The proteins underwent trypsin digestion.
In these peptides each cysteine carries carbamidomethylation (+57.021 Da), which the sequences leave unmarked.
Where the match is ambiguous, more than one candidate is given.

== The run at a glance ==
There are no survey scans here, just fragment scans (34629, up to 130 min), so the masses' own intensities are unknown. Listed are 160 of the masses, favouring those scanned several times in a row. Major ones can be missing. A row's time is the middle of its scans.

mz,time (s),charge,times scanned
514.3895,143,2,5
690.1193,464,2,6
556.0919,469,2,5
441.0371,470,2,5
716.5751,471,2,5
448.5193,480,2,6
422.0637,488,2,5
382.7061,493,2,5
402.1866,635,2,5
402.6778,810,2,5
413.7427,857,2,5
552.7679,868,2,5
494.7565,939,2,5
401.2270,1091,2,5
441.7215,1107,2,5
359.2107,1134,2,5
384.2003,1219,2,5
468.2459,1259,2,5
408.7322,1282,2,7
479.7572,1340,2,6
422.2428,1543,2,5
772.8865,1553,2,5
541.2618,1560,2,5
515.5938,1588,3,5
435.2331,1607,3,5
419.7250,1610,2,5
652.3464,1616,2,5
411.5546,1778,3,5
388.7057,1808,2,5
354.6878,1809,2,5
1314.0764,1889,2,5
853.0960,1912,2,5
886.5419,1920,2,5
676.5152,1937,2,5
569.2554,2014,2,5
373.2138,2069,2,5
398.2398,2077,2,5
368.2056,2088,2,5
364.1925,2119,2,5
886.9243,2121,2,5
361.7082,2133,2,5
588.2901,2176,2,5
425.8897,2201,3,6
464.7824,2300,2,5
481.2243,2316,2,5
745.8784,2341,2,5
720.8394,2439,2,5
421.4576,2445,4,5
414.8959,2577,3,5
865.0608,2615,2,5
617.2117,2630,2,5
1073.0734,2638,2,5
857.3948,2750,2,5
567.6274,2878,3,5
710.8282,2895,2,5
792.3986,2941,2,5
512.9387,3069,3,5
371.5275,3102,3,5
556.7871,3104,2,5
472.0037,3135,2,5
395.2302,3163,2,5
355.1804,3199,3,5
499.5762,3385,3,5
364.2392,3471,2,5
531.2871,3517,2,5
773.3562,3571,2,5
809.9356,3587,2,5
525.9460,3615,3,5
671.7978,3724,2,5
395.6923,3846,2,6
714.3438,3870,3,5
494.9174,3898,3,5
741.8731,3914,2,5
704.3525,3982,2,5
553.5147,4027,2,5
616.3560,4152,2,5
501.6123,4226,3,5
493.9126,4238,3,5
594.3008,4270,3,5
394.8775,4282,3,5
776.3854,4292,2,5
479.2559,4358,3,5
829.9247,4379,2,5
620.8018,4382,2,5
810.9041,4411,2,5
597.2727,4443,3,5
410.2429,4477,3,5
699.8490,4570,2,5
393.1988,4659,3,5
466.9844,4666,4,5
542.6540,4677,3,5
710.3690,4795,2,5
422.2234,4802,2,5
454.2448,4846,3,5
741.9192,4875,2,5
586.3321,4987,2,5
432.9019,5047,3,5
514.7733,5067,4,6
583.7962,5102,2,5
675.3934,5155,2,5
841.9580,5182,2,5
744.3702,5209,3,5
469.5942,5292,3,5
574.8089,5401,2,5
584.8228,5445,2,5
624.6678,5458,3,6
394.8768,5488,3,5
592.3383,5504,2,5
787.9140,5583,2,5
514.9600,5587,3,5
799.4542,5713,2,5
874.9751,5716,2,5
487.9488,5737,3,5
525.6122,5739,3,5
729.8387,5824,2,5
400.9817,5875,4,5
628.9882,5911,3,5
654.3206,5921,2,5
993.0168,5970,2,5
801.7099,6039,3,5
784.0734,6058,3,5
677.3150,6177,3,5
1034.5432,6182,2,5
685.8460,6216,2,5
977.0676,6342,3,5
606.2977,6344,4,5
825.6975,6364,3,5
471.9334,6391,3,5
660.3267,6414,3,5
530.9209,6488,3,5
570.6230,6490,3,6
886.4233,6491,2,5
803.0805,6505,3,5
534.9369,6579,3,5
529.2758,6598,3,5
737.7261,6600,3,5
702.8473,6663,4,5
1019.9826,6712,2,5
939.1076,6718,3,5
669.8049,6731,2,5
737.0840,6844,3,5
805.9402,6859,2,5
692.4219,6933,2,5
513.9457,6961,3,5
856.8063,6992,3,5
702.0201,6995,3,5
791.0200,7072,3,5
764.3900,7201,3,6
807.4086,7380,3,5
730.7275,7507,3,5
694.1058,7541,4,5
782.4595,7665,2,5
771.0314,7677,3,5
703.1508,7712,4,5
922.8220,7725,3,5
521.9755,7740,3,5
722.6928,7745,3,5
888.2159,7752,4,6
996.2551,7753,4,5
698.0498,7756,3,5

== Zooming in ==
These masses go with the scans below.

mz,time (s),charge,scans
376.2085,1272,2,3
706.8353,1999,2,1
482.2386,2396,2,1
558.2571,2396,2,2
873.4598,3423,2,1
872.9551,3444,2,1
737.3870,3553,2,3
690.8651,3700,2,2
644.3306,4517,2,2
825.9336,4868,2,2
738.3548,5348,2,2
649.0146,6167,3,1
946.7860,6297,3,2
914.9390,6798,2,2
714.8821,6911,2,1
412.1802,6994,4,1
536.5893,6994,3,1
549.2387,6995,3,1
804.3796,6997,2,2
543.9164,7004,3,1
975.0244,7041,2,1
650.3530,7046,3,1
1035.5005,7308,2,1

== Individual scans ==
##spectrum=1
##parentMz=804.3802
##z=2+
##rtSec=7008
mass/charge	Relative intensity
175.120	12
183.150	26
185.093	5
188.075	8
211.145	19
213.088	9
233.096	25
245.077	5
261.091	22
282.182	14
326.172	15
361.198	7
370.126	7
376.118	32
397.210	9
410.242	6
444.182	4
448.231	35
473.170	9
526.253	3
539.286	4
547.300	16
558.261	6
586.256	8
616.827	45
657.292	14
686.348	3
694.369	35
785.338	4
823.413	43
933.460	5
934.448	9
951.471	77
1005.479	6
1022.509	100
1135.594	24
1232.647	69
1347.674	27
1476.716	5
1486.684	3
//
Peak identities: 175.120 -> y1, 183.150 -> internal-PL-CO, 185.093 -> internal-DP-CO, 211.145 -> internal-PL, 213.088 -> internal-DP, 233.096 -> a2, 245.077 -> internal-ED, 261.091 -> b2, 282.182 -> internal-PLA, 326.172 -> internal-DPL, 361.198 -> y2, 376.118 -> b3, 397.210 -> internal-DPLA, 410.242 -> internal-PLAQ, 448.231 -> y3, 473.170 -> b4, 539.286 -> internal-PLAQE, 547.300 -> y4, 558.261 -> a5, 586.256 -> b5, 616.827 -> y10(2+), 657.292 -> b6, 686.348 -> internal-PLAQEF, 694.369 -> y5, 823.413 -> y6, 933.460 -> y7-H2O, 934.448 -> y7-NH3, 951.471 -> y7, 1005.479 -> y8-NH3, 1022.509 -> y8, 1135.594 -> y9, 1232.647 -> y10, 1347.674 -> y11, 1476.716 -> y12
Sequence: MEDPLAQEFVSWR
Conf.: 99%

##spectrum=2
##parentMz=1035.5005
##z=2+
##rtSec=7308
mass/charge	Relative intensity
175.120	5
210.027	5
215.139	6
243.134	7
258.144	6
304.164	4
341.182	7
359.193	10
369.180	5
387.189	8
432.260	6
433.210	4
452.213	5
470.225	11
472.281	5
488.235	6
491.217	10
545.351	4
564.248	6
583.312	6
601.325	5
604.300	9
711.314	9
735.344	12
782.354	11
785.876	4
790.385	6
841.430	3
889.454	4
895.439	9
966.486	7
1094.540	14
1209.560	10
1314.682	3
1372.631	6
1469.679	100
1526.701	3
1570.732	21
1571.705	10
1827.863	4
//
Peak identities: 175.120 -> y1, 215.139 -> a2, 243.134 -> b2, 258.144 -> internal-SGL, 304.164 -> y2, 359.193 -> a4, 369.180 -> b4-H2O, 387.189 -> b4, 433.210 -> y3, 564.248 -> y4, 583.312 -> b6-H2O, 601.325 -> b6, 711.314 -> y5, 735.344 -> y12(2+), 782.354 -> y6, 785.876 -> y13(2+), 895.439 -> y7, 966.486 -> y8, 1094.540 -> y9, 1209.560 -> y10, 1372.631 -> y11, 1469.679 -> y12, 1570.732 -> y13, 1827.863 -> y16
Sequence: IESGLTPYDQALAFMEER
Conf.: 99%

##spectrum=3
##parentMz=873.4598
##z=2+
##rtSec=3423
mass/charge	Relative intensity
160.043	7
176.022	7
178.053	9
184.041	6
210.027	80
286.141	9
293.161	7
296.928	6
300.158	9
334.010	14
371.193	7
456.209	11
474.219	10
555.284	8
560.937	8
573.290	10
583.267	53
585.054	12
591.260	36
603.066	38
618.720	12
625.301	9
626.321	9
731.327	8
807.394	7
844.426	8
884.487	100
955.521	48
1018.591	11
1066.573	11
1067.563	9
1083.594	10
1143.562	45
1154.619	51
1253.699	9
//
Peak identities: 286.141 -> b3-H2O, 474.219 -> b5-H2O, 573.290 -> b6-H2O, 625.301 -> internal-PAQDNV, 884.487 -> y8, 955.521 -> y9, 1066.573 -> y10-NH3, 1083.594 -> y10, 1154.619 -> y11, 1253.699 -> y12
Sequence: TTTSTVAQAPAQDNVLK picked at isotope +1
Conf.: 90%

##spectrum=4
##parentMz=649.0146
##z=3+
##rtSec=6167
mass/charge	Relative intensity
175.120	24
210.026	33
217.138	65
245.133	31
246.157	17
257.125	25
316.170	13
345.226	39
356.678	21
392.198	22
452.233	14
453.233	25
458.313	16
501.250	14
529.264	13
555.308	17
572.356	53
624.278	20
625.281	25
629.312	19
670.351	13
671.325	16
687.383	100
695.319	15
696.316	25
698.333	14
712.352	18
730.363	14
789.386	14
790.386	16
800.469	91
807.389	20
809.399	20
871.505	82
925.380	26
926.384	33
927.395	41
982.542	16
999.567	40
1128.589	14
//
Peak identities: nothing assigned
Sequence: none found

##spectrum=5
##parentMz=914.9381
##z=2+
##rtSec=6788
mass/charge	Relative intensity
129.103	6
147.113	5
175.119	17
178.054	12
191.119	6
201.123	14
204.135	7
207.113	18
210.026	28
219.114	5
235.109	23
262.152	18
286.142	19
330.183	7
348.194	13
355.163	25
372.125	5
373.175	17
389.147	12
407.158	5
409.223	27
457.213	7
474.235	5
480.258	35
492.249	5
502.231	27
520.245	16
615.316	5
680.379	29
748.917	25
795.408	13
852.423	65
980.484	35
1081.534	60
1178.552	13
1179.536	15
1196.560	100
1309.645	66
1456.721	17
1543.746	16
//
Peak identities: 175.119 -> y1, 191.119 -> internal-AF-CO, 201.123 -> internal-IS, 207.113 -> internal-SF-CO, 219.114 -> internal-AF, 235.109 -> internal-SF, 262.152 -> y2, 286.142 -> b3, 330.183 -> internal-ISF-H2O, 348.194 -> internal-ISF, 355.163 -> b4-H2O, 373.175 -> b4, 409.223 -> y3, 480.258 -> y4, 492.249 -> a5, 502.231 -> b5-H2O, 520.245 -> b5, 615.316 -> b6-H2O, 680.379 -> y6, 795.408 -> y7, 852.423 -> y8, 980.484 -> y9, 1081.534 -> y10, 1178.552 -> y11-H2O, 1179.536 -> y11-NH3, 1196.560 -> y11, 1309.645 -> y12, 1456.721 -> y13, 1543.746 -> y14
Sequence: GN(+0.98)ISFLDTQGDTVAFSR
Conf.: 95%

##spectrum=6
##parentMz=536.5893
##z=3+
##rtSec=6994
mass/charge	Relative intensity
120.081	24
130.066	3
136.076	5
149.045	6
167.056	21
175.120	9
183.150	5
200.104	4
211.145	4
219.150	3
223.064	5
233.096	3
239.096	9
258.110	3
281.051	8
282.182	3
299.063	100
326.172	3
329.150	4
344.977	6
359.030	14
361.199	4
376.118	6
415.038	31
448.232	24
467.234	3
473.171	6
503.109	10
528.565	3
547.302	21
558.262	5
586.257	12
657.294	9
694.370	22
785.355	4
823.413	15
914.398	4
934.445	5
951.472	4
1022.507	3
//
Same neutral mass as scan 1, at another charge and at about the same time. The peaks in common include that scan's y1, y2, y3, y4, y5, y6, y7 and y8.
Peak identities: 120.081 -> imm. F, 175.120 -> y1, 183.150 -> internal-PL-CO, 200.104 -> internal-AQ, 211.145 -> internal-PL, 233.096 -> a2, 258.110 -> internal-QE, 282.182 -> internal-PLA, 326.172 -> internal-DPL, 329.150 -> internal-AQE, 361.199 -> y2, 376.118 -> b3, 448.232 -> y3, 467.234 -> y7-H2O(2+), 473.171 -> b4, 547.302 -> y4, 558.262 -> a5, 586.257 -> b5, 657.294 -> b6, 694.370 -> y5, 785.355 -> b7, 823.413 -> y6, 914.398 -> b8, 934.445 -> y7-NH3, 951.472 -> y7, 1022.507 -> y8
Sequence: MEDPLAQEFVSWR
Conf.: 99%

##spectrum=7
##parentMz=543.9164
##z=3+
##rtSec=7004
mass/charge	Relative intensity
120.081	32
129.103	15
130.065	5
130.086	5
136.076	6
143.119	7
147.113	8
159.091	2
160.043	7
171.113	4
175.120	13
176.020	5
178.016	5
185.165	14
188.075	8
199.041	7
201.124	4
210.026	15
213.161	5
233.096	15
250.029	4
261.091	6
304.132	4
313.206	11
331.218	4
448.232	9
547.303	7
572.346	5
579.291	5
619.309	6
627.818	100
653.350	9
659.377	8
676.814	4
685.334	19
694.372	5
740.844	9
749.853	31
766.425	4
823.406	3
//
Against scan 6, this peptide measures about 21.98 Da heavier. The peaks in common include that scan's y1, y3, y4 and y5.
Peak identities: 120.081 -> imm. F, 159.091 -> imm. W, 175.120 -> y1, 233.096 -> a2, 261.091 -> b2, 448.232 -> y3, 547.303 -> y4, 579.291 -> y9(2+), 619.309 -> y10-NH3(2+), 627.818 -> y10(2+), 676.814 -> y11-NH3(2+), 685.334 -> y11(2+), 694.372 -> y5, 740.844 -> y12-H2O(2+), 749.853 -> y12(2+)
Sequence: MEDPLAQEFVSWR with a sodium ion in place of a proton (+21.982 Da); the site is not settled
Conf.: 90%

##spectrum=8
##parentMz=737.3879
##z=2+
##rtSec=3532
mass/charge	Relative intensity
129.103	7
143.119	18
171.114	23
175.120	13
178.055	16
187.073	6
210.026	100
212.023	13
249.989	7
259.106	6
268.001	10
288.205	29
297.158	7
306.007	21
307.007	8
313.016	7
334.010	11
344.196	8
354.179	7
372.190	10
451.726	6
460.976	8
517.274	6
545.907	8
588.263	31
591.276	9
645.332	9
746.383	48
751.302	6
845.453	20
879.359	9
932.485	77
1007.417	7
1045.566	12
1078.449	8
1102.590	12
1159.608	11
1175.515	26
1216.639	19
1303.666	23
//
Peak identities: 143.119 -> a2, 171.114 -> b2, 175.120 -> y1, 259.106 -> internal-SGGG, 288.205 -> y2, 297.158 -> b4-H2O, 344.196 -> a5, 354.179 -> b5-H2O, 372.190 -> b5, 517.274 -> y4, 645.332 -> y5, 746.383 -> y6, 845.453 -> y7, 932.485 -> y8, 1045.566 -> y9, 1102.590 -> y10, 1159.608 -> y11, 1216.639 -> y12, 1303.666 -> y13
Sequence: VASGGGLSVTQNDIR
Conf.: 99%

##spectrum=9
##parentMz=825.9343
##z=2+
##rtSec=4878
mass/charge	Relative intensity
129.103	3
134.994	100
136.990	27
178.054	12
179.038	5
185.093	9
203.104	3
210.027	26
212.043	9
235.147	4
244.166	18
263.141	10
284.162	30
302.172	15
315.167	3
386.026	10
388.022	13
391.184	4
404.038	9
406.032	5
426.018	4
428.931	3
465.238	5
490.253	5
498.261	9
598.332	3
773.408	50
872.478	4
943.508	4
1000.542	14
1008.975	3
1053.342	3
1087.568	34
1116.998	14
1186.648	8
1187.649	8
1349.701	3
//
Peak identities: 129.103 -> y1-H2O, 185.093 -> b2-H2O, 203.104 -> b2, 284.162 -> b3-H2O, 302.172 -> b3, 315.167 -> internal-VSGA, 391.184 -> y3, 465.238 -> b4, 490.253 -> y4, 498.261 -> internal-PSVVD, 773.408 -> y7, 872.478 -> y8, 943.508 -> y9, 1000.542 -> y10, 1087.568 -> y11, 1186.648 -> y12, 1187.649 -> y12 M+1, 1349.701 -> y13
Sequence: TTVYVSGAVPSVVDEK
Conf.: 99%

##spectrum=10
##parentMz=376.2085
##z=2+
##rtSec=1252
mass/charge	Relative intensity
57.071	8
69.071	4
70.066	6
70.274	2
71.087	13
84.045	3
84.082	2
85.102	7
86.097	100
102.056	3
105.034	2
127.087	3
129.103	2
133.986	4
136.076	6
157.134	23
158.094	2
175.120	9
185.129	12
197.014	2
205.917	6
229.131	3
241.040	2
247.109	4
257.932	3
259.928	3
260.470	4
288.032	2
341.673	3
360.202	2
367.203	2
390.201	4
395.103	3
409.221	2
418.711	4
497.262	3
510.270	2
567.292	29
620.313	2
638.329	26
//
Peak identities: 86.097 -> imm. L/I, 136.076 -> imm. Y, 157.134 -> a2, 158.094 -> y1-NH3, 175.120 -> y1, 185.129 -> b2, 229.131 -> y2-NH3, 367.203 -> p-H2O(2+), 409.221 -> y3, 510.270 -> y4, 567.292 -> y5, 620.313 -> y6-H2O, 638.329 -> y6
Sequence: IAGTYAR
Conf.: 99%

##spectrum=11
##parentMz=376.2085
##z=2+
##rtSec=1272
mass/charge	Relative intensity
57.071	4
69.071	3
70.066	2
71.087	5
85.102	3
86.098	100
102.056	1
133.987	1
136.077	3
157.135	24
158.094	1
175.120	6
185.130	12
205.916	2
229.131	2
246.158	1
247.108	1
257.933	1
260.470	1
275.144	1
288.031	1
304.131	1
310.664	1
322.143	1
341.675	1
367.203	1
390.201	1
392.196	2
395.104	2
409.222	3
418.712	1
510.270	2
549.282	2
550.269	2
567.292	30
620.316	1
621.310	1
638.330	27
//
Same precursor as scan 10 and at about the same time. Shared peaks include that scan's b2, y1, y3, y4, y5 and y6.
Peak identities: 86.098 -> imm. L/I, 136.077 -> imm. Y, 157.135 -> a2, 158.094 -> y1-NH3, 175.120 -> y1, 185.130 -> b2, 229.131 -> y2-NH3, 246.158 -> y2, 275.144 -> y5-H2O(2+), 304.131 -> internal-GTY-H2O, 310.664 -> y6-H2O(2+), 322.143 -> internal-GTY, 367.203 -> p-H2O(2+), 392.196 -> y3-NH3, 409.222 -> y3, 510.270 -> y4, 549.282 -> y5-H2O, 550.269 -> y5-NH3, 567.292 -> y5, 620.316 -> y6-H2O, 638.330 -> y6
Sequence: IAGTYAR
Conf.: 99%

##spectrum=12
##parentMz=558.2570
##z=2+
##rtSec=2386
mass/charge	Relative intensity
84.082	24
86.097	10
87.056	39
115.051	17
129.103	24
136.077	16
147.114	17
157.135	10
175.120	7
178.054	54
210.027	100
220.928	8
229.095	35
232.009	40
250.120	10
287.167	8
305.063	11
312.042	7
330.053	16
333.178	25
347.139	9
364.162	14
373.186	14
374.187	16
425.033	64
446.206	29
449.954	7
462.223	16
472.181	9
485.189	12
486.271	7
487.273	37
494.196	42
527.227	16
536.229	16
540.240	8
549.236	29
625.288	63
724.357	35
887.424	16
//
Peak identities: 84.082 -> imm. K-NH3, 87.056 -> a2, 115.051 -> b2, 129.103 -> y1-H2O, 136.077 -> imm. Y, 147.114 -> y1, 229.095 -> b3, 333.178 -> y3, 462.223 -> y4, 625.288 -> y5, 724.357 -> y6, 887.424 -> y7
Sequence: GGNYVYEGEK
Conf.: 90%

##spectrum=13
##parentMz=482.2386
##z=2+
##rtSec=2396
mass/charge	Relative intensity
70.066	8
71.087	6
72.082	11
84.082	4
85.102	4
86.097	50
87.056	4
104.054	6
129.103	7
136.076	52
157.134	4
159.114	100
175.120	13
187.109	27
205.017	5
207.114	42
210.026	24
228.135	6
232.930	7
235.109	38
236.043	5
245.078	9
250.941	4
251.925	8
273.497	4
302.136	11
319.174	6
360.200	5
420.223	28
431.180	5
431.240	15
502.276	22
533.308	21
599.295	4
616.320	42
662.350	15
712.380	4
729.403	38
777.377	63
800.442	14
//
Peak identities: 72.082 -> imm. V, 86.097 -> imm. L/I, 159.114 -> a2, 175.120 -> y1, 187.109 -> b2, 245.078 -> internal-DE, 302.136 -> b3, 319.174 -> y3, 420.223 -> y4, 431.180 -> b4, 533.308 -> y5, 662.350 -> y6, 777.377 -> y7
Sequence: SVDEITGSR
Conf.: 99%
Apparently also in the isolation window: YALNAANAR (2+, m/z 482.25): 235.109 -> b2, 360.200 -> y3, 431.240 -> y4, 502.276 -> y5, 616.320 -> y6, 729.403 -> y7, 800.442 -> y8

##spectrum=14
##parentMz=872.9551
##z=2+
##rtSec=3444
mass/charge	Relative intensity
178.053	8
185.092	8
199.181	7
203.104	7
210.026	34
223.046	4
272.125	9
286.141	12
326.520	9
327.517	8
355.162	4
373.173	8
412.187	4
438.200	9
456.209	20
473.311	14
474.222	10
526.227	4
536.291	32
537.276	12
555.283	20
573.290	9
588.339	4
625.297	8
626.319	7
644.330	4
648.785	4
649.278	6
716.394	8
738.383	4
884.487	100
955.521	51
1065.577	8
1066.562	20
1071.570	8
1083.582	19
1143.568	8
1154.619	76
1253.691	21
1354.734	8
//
Peak identities: 185.092 -> b2-H2O, 203.104 -> b2, 286.141 -> b3-H2O, 373.173 -> b4-H2O, 412.187 -> internal-PAQD, 473.311 -> y4, 474.222 -> b5-H2O, 526.227 -> internal-PAQDN, 573.290 -> b6-H2O, 588.339 -> y5, 625.297 -> internal-PAQDNV, 644.330 -> b7-H2O, 716.394 -> y6, 884.487 -> y8, 955.521 -> y9, 1065.577 -> y10-H2O, 1066.562 -> y10-NH3, 1083.582 -> y10, 1154.619 -> y11, 1253.691 -> y12, 1354.734 -> y13
Sequence: TTTSTVAQAPAQDNVLK
Conf.: 99%

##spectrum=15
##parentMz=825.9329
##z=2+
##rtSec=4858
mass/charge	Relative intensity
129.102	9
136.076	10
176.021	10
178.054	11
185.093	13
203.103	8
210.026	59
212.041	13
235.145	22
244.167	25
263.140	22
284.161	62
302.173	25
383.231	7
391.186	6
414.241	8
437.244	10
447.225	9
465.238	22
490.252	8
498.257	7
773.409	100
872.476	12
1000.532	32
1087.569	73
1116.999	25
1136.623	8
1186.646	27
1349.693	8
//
The same precursor as scan 9 and at about the same time. Shared peaks include that scan's y3, y4, y7, y8, y10, y11, y12 and y13.
Peak identities: 129.102 -> y1-H2O, 136.076 -> imm. Y, 185.093 -> b2-H2O, 203.103 -> b2, 235.145 -> internal-VY-CO, 263.140 -> internal-VY, 284.161 -> b3-H2O, 302.173 -> b3, 383.231 -> internal-VPSV, 391.186 -> y3, 437.244 -> a4, 447.225 -> b4-H2O, 465.238 -> b4, 490.252 -> y4, 498.257 -> internal-PSVVD, 773.409 -> y7, 872.476 -> y8, 1000.532 -> y10, 1087.569 -> y11, 1186.646 -> y12, 1349.693 -> y13
Sequence: TTVYVSGAVPSVVDEK
Conf.: 99%

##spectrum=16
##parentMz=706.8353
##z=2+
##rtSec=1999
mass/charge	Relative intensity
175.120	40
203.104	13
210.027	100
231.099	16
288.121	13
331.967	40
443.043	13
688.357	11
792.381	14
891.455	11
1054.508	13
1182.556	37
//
Peak identities: 175.120 -> y1, 203.104 -> a2, 231.099 -> b2, 288.121 -> b3, 792.381 -> y7, 891.455 -> y8, 1054.508 -> y9, 1182.556 -> y11
Sequence: TEGAYVETSDGKR
Conf.: 99%

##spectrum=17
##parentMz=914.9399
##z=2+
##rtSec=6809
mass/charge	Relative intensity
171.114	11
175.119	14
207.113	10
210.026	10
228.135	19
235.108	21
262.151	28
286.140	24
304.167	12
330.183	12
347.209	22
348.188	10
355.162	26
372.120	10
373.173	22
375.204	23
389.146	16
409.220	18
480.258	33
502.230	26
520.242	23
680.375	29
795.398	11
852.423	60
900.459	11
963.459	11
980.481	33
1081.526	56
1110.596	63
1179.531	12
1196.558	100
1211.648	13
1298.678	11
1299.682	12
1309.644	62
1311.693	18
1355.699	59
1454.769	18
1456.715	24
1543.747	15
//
The same precursor as scan 5 and at about the same time. Shared peaks include that scan's y7, y8, y9, y10, y11, y12, y13 and y14.
Peak identities: 171.114 -> internal-VA, 175.119 -> y1, 207.113 -> internal-SF-CO, 235.108 -> internal-SF, 262.151 -> y2, 286.140 -> b3, 355.162 -> b4-H2O, 373.173 -> b4, 409.220 -> y3, 480.258 -> y4, 502.230 -> b5-H2O, 520.242 -> b5, 680.375 -> y6, 795.398 -> y7, 852.423 -> y8, 963.459 -> y9-NH3, 980.481 -> y9, 1081.526 -> y10, 1179.531 -> y11-NH3, 1196.558 -> y11, 1309.644 -> y12, 1456.715 -> y13, 1543.747 -> y14
Sequence: GN(+0.98)ISFLDTQGDTVAFSR
Conf.: 95%

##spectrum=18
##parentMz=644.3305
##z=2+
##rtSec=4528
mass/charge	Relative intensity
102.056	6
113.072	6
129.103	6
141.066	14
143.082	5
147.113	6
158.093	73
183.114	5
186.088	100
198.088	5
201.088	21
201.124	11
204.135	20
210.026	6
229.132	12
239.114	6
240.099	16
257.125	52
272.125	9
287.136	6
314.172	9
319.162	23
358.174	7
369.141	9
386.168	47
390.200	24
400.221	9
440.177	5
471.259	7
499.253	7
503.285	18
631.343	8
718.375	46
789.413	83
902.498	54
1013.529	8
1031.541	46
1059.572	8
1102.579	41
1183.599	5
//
Peak identities: 102.056 -> imm. E, 129.103 -> y1-H2O, 143.082 -> internal-AA, 147.113 -> y1, 158.093 -> a2, 186.088 -> b2, 201.088 -> internal-AE, 204.135 -> y2, 229.132 -> a3, 239.114 -> b3-H2O, 240.099 -> b3-NH3, 257.125 -> b3, 272.125 -> internal-AAE, 287.136 -> internal-ASQ, 314.172 -> internal-AEI, 319.162 -> y3, 358.174 -> a4, 369.141 -> b4-NH3, 386.168 -> b4, 390.200 -> y4, 400.221 -> internal-IASQ, 471.259 -> a5, 499.253 -> b5, 503.285 -> y5, 631.343 -> y6, 718.375 -> y7, 789.413 -> y8, 902.498 -> y9, 1013.529 -> y10-H2O, 1031.541 -> y10, 1102.579 -> y11
Sequence: NAAEIASQLADGK
Conf.: 99%

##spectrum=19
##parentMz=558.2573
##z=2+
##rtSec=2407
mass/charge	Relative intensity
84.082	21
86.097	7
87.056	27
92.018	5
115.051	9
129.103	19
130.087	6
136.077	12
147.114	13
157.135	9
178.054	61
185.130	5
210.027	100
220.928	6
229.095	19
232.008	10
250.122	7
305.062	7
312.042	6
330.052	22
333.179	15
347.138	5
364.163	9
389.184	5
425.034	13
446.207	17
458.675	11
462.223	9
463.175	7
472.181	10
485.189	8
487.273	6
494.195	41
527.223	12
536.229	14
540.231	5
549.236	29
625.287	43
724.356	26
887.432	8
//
Same precursor as scan 12 and at about the same time. The peaks in common include scan 12's b2, b3, y1, y3, y4, y5 and y6.
Peak identities: 84.082 -> imm. K-NH3, 87.056 -> a2, 115.051 -> b2, 129.103 -> y1-H2O, 130.087 -> y1-NH3, 136.077 -> imm. Y, 147.114 -> y1, 229.095 -> b3, 333.179 -> y3, 462.223 -> y4, 625.287 -> y5, 724.356 -> y6
Sequence: GGNYVYEGEK
Conf.: 90%

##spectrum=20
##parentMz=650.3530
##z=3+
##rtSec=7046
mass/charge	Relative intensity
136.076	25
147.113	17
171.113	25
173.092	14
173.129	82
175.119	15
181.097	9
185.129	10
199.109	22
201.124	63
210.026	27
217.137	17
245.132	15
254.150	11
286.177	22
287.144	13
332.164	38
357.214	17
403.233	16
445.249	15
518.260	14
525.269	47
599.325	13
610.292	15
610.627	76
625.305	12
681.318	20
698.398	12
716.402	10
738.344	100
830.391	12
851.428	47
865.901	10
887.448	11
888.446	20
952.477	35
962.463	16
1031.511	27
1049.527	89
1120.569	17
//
Peak identities: 136.076 -> imm. Y, 147.113 -> y1, 171.113 -> internal-IG, 173.092 -> internal-TA, 173.129 -> a2, 181.097 -> internal-PT-H2O, 185.129 -> internal-AL, 199.109 -> internal-PT, 201.124 -> b2, 217.137 -> internal-LM-CO, 245.132 -> internal-LM, 286.177 -> internal-TAL, 332.164 -> b3, 357.214 -> internal-TALA, 403.233 -> y4, 445.249 -> b4, 518.260 -> y5, 525.269 -> y10(2+), 681.318 -> y6, 698.398 -> b7-H2O, 716.402 -> b7, 738.344 -> y7, 851.428 -> y8, 952.477 -> y9, 1031.511 -> y10-H2O, 1049.527 -> y10, 1120.569 -> y11
Sequence: SLMLVTALAPTIGYDNAAK
Conf.: 99%

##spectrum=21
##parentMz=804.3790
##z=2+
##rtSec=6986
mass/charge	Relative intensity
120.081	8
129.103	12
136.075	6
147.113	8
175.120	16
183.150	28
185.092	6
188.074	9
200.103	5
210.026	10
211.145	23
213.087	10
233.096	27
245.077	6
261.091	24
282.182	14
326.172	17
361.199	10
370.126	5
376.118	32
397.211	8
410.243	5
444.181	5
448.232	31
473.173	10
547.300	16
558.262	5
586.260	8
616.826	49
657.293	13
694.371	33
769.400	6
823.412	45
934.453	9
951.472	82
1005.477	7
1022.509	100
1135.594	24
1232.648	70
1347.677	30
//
Same precursor as scan 1 and at about the same time. Shared peaks include scan 1's y5, y6, y7, y8, y9, y10, y10(2+) and y11.
Peak identities: 120.081 -> imm. F, 175.120 -> y1, 183.150 -> internal-PL-CO, 185.092 -> internal-DP-CO, 200.103 -> internal-AQ, 211.145 -> internal-PL, 213.087 -> internal-DP, 233.096 -> a2, 245.077 -> internal-ED, 261.091 -> b2, 282.182 -> internal-PLA, 326.172 -> internal-DPL, 361.199 -> y2, 376.118 -> b3, 397.211 -> internal-DPLA, 410.243 -> internal-PLAQ, 448.232 -> y3, 473.173 -> b4, 547.300 -> y4, 558.262 -> a5, 586.260 -> b5, 616.826 -> y10(2+), 657.293 -> b6, 694.371 -> y5, 823.412 -> y6, 934.453 -> y7-NH3, 951.472 -> y7, 1005.477 -> y8-NH3, 1022.509 -> y8, 1135.594 -> y9, 1232.648 -> y10, 1347.677 -> y11
Sequence: MEDPLAQEFVSWR
Conf.: 99%

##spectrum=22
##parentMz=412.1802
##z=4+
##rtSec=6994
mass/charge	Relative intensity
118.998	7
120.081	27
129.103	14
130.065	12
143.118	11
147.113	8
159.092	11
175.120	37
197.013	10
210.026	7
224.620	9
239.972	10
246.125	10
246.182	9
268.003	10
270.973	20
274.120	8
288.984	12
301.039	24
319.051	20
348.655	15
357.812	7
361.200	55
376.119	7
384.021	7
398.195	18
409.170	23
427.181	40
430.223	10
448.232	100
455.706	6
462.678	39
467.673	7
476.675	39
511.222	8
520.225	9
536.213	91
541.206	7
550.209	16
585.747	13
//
Peak identities: 120.081 -> imm. F, 159.092 -> imm. W, 175.120 -> y1, 224.620 -> y3(2+), 361.200 -> y2, 376.119 -> b3, 430.223 -> y3-H2O, 448.232 -> y3
Sequence: MEDPLAQEFVSWR and a calcium ion in place of two protons (+37.947 Da), position not fixed by the fragments
Conf.: 40%

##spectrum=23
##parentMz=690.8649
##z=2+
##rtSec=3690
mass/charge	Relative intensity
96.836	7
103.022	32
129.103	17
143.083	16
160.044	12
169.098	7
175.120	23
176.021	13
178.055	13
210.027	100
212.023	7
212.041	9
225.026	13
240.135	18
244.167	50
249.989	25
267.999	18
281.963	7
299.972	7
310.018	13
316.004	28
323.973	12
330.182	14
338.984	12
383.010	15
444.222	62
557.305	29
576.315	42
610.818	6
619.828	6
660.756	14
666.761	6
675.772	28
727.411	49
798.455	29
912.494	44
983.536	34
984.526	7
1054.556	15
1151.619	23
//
Peak identities: 143.083 -> b2, 169.098 -> internal-PA, 175.120 -> y1, 240.135 -> internal-PAA, 444.222 -> y4, 557.305 -> y5, 576.315 -> y12(2+), 610.818 -> y13-H2O(2+), 619.828 -> y13(2+), 727.411 -> y7, 798.455 -> y8, 912.494 -> y9, 983.536 -> y10, 1054.556 -> y11, 1151.619 -> y12
Sequence: AASPAANAGILPGDR
Conf.: 99%

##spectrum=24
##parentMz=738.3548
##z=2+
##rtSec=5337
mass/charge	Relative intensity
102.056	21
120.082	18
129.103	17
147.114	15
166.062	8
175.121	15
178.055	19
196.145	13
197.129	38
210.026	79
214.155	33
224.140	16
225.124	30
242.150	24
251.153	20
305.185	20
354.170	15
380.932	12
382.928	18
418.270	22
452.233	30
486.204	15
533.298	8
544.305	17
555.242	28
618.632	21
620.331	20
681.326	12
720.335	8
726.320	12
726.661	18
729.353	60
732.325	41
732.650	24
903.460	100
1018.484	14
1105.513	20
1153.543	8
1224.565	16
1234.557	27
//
Peak identities: 102.056 -> imm. E, 129.103 -> y1-H2O, 147.114 -> y1, 214.155 -> a2, 224.140 -> b2-H2O, 225.124 -> b2-NH3, 242.150 -> b2, 305.185 -> y3, 354.170 -> b3-NH3, 418.270 -> y4, 452.233 -> y8(2+), 533.298 -> y5, 555.242 -> b5-H2O, 620.331 -> y6, 729.353 -> p-H2O(2+), 903.460 -> y8, 1018.484 -> y9, 1105.513 -> y10, 1234.557 -> y11
Sequence: QLESDPWSDIGTK
Conf.: 99%

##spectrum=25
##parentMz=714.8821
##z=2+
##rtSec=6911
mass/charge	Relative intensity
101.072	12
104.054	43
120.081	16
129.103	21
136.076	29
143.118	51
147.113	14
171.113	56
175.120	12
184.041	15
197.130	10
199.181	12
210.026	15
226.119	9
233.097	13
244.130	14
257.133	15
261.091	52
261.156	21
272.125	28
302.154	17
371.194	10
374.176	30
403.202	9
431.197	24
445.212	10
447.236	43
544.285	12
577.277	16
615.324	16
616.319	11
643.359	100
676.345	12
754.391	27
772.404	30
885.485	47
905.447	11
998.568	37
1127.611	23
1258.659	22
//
Peak identities: 104.054 -> imm. M, 129.103 -> y1-H2O, 143.118 -> a2, 147.113 -> y1, 171.113 -> b2, 197.130 -> internal-PV, 233.097 -> internal-ME-CO, 244.130 -> y2-NH3, 261.091 -> internal-ME, 261.156 -> y2, 302.154 -> b3, 374.176 -> internal-MEL, 403.202 -> a4, 431.197 -> b4, 447.236 -> y3, 544.285 -> b5, 643.359 -> y5, 754.391 -> y6-H2O, 772.404 -> y6, 885.485 -> y7, 998.568 -> y8, 1127.611 -> y9, 1258.659 -> y10
Sequence: AVMELLEPVWNK
Conf.: 99%

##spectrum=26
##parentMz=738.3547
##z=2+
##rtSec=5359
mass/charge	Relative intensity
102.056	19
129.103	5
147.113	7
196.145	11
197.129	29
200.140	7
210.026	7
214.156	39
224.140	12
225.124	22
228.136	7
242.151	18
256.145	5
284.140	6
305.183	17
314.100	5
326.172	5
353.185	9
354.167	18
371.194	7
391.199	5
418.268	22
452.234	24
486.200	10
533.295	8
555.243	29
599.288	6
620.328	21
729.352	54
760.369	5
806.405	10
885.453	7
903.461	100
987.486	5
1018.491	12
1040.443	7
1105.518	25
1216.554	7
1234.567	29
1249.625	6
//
The same precursor as scan 24 and at about the same time. The peaks in common include that scan's y4, y5, y6, y8, y8(2+), y9, y10 and y11.
Peak identities: 102.056 -> imm. E, 129.103 -> y1-H2O, 147.113 -> y1, 214.156 -> a2, 224.140 -> b2-H2O, 225.124 -> b2-NH3, 242.151 -> b2, 256.145 -> internal-PW-CO, 284.140 -> internal-PW, 305.183 -> y3, 353.185 -> b3-H2O, 354.167 -> b3-NH3, 371.194 -> b3, 418.268 -> y4, 452.234 -> y8(2+), 486.200 -> internal-SDPW, 533.295 -> y5, 555.243 -> b5-H2O, 599.288 -> internal-PWSDI, 620.328 -> y6, 729.352 -> p-H2O(2+), 806.405 -> y7, 885.453 -> y8-H2O, 903.461 -> y8, 1018.491 -> y9, 1040.443 -> b9-H2O, 1105.518 -> y10, 1216.554 -> y11-H2O, 1234.567 -> y11
Sequence: QLESDPWSDIGTK
Conf.: 99%

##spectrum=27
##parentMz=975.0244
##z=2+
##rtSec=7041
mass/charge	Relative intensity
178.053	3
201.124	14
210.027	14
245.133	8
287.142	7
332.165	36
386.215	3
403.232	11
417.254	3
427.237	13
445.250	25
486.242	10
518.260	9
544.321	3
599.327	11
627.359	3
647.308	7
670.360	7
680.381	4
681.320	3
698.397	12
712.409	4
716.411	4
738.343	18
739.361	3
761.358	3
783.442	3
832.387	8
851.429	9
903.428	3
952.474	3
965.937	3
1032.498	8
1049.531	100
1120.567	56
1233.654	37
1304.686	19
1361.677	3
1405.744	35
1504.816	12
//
Same neutral mass as scan 20, at another charge and at about the same time. The peaks in common include that scan's y4, y5, y6, y7, y8, y9, y10 and y11.
Peak identities: 201.124 -> b2, 245.133 -> internal-LM, 332.165 -> b3, 403.232 -> y4, 417.254 -> a4, 427.237 -> b4-H2O, 445.250 -> b4, 518.260 -> y5, 544.321 -> b5, 627.359 -> b6-H2O, 647.308 -> internal-PTIGYD, 681.320 -> y6, 698.397 -> b7-H2O, 716.411 -> b7, 738.343 -> y7, 851.429 -> y8, 952.474 -> y9, 1032.498 -> y10-NH3, 1049.531 -> y10, 1120.567 -> y11, 1233.654 -> y12, 1304.686 -> y13, 1405.744 -> y14, 1504.816 -> y15
Sequence: SLMLVTALAPTIGYDNAAK
Conf.: 99%

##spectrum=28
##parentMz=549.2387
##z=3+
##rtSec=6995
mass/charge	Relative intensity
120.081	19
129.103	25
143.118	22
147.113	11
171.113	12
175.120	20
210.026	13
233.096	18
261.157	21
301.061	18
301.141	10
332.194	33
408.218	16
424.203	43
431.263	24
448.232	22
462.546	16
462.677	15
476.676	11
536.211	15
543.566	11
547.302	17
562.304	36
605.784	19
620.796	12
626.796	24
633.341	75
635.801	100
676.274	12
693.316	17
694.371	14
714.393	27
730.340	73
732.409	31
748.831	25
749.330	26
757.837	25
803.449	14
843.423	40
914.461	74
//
Compared with scan 6, this peptide measures about 37.95 Da heavier. Shared peaks include scan 6's y1, y3, y4 and y5.
Peak identities: 120.081 -> imm. F, 175.120 -> y1, 233.096 -> a2, 424.203 -> y10(3+), 448.232 -> y3, 462.546 -> y11(3+), 543.566 -> p-NH3(3+), 547.302 -> y4, 626.796 -> y10-H2O(2+), 635.801 -> y10(2+), 693.316 -> y11(2+), 694.371 -> y5, 748.831 -> y12-H2O(2+), 749.330 -> y12-NH3(2+), 757.837 -> y12(2+)
Sequence: MEDPLAQEFVSWR + a calcium ion in place of two protons (+37.947 Da) (site open)
Conf.: 90%

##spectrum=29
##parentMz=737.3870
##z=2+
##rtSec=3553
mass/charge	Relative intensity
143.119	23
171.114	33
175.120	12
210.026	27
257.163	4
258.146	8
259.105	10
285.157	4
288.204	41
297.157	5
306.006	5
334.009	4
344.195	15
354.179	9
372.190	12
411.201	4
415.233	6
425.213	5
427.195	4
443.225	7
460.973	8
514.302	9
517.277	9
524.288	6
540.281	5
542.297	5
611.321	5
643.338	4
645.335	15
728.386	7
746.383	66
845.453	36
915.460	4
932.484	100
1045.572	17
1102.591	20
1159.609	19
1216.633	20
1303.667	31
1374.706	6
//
The same precursor as scan 8 and at about the same time. Shared peaks include scan 8's y6, y7, y8, y9, y10, y11, y12 and y13.
Peak identities: 143.119 -> a2, 171.114 -> b2, 175.120 -> y1, 258.146 -> b3, 259.105 -> internal-SGGG, 285.157 -> internal-GGGL, 288.204 -> y2, 297.157 -> b4-H2O, 344.195 -> a5, 354.179 -> b5-H2O, 372.190 -> b5, 411.201 -> b6-H2O, 443.225 -> internal-VTQN, 514.302 -> a7, 517.277 -> y4, 524.288 -> b7-H2O, 542.297 -> b7, 611.321 -> b8-H2O, 643.338 -> y13-H2O(2+), 645.335 -> y5, 746.383 -> y6, 845.453 -> y7, 915.460 -> y8-NH3, 932.484 -> y8, 1045.572 -> y9, 1102.591 -> y10, 1159.609 -> y11, 1216.633 -> y12, 1303.667 -> y13, 1374.706 -> y14
Sequence: VASGGGLSVTQNDIR
Conf.: 99%

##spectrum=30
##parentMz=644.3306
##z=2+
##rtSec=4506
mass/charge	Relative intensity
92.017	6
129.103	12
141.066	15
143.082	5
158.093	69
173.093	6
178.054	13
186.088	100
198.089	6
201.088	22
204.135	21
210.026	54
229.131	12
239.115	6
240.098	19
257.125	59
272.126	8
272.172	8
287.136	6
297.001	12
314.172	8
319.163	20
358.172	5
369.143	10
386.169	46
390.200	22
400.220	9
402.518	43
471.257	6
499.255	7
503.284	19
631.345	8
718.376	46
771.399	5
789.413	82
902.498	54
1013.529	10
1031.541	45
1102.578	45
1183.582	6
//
Same precursor as scan 18 and at about the same time. Recurring here: scan 18's y4, y5, y6, y7, y8, y9, y10 and y11.
Peak identities: 129.103 -> y1-H2O, 143.082 -> internal-AA, 158.093 -> a2, 173.093 -> internal-AE-CO, 186.088 -> b2, 201.088 -> internal-AE, 204.135 -> y2, 229.131 -> a3, 239.115 -> b3-H2O, 240.098 -> b3-NH3, 257.125 -> b3, 272.126 -> internal-AAE, 287.136 -> internal-ASQ, 314.172 -> internal-AEI, 319.163 -> y3, 358.172 -> a4, 369.143 -> b4-NH3, 386.169 -> b4, 390.200 -> y4, 400.220 -> internal-IASQ, 471.257 -> a5, 499.255 -> b5, 503.284 -> y5, 631.345 -> y6, 718.376 -> y7, 771.399 -> y8-H2O, 789.413 -> y8, 902.498 -> y9, 1013.529 -> y10-H2O, 1031.541 -> y10, 1102.578 -> y11
Sequence: NAAEIASQLADGK
Conf.: 99%

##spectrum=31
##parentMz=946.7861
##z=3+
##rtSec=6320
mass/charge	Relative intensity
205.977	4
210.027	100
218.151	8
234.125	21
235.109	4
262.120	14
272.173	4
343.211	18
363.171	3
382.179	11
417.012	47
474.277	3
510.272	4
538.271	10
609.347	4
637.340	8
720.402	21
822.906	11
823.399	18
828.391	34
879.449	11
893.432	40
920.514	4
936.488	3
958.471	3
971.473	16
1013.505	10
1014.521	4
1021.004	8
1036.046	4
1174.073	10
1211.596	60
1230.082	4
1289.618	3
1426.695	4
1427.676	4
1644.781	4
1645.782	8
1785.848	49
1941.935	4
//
Peak identities: 235.109 -> internal-YA, 272.173 -> y2, 343.211 -> y3, 382.179 -> internal-YAF, 510.272 -> internal-KYAF, 828.391 -> y8, 893.432 -> y17(2+), 971.473 -> y19(2+), 1013.505 -> y10, 1021.004 -> y20(2+), 1211.596 -> y23(2+), 1426.695 -> y14, 1785.848 -> y17, 1941.935 -> y19
Sequence: CGAKYAFVGVPFDEGNIGKPGSEDAPR
Conf.: 90%

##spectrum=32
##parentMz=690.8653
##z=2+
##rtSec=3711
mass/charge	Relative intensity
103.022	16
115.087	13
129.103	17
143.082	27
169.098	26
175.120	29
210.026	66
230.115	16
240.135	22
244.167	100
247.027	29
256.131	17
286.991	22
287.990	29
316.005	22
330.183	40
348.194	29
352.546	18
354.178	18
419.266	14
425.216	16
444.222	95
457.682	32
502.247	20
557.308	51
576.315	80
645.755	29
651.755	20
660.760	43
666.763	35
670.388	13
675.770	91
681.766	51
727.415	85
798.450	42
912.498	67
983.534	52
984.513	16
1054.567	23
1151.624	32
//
The same precursor as scan 23 and at about the same time. Shared peaks include scan 23's y5, y7, y8, y9, y10, y11, y12 and y12(2+).
Peak identities: 115.087 -> a2, 143.082 -> b2, 169.098 -> internal-PA, 175.120 -> y1, 230.115 -> b3, 240.135 -> internal-PAA, 256.131 -> internal-ASP, 354.178 -> internal-PAAN, 425.216 -> internal-PAANA, 444.222 -> y4, 557.308 -> y5, 576.315 -> y12(2+), 670.388 -> y6, 727.415 -> y7, 798.450 -> y8, 912.498 -> y9, 983.534 -> y10, 1054.567 -> y11, 1151.624 -> y12
Sequence: AASPAANAGILPGDR
Conf.: 99%

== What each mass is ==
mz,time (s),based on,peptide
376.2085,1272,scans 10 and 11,IAGTYAR
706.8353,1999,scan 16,TEGAYVETSDGKR
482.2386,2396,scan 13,SVDEITGSR
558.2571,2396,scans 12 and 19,GGNYVYEGEK
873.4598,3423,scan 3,TTTSTVAQAPAQDNVLK picked at isotope +1
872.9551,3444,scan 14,TTTSTVAQAPAQDNVLK
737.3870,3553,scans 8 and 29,VASGGGLSVTQNDIR
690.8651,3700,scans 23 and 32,AASPAANAGILPGDR
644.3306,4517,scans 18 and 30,NAAEIASQLADGK
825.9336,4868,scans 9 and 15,TTVYVSGAVPSVVDEK
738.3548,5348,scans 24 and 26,QLESDPWSDIGTK
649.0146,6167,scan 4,no label
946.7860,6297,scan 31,CGAKYAFVGVPFDEGNIGKPGSEDAPR
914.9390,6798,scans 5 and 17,GN(+0.98)ISFLDTQGDTVAFSR
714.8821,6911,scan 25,AVMELLEPVWNK
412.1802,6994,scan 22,MEDPLAQEFVSWR + a calcium ion in place of two protons (+37.947 Da) (site open) (only a guess)
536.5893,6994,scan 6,MEDPLAQEFVSWR
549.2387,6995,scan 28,MEDPLAQEFVSWR with a calcium ion in place of two protons (+37.947 Da) (unlocalised)
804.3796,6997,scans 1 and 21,MEDPLAQEFVSWR
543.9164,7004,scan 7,"MEDPLAQEFVSWR plus a sodium ion in place of a proton (+21.982 Da), site not determined"
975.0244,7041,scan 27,SLMLVTALAPTIGYDNAAK
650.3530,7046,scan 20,SLMLVTALAPTIGYDNAAK
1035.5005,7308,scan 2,IESGLTPYDQALAFMEER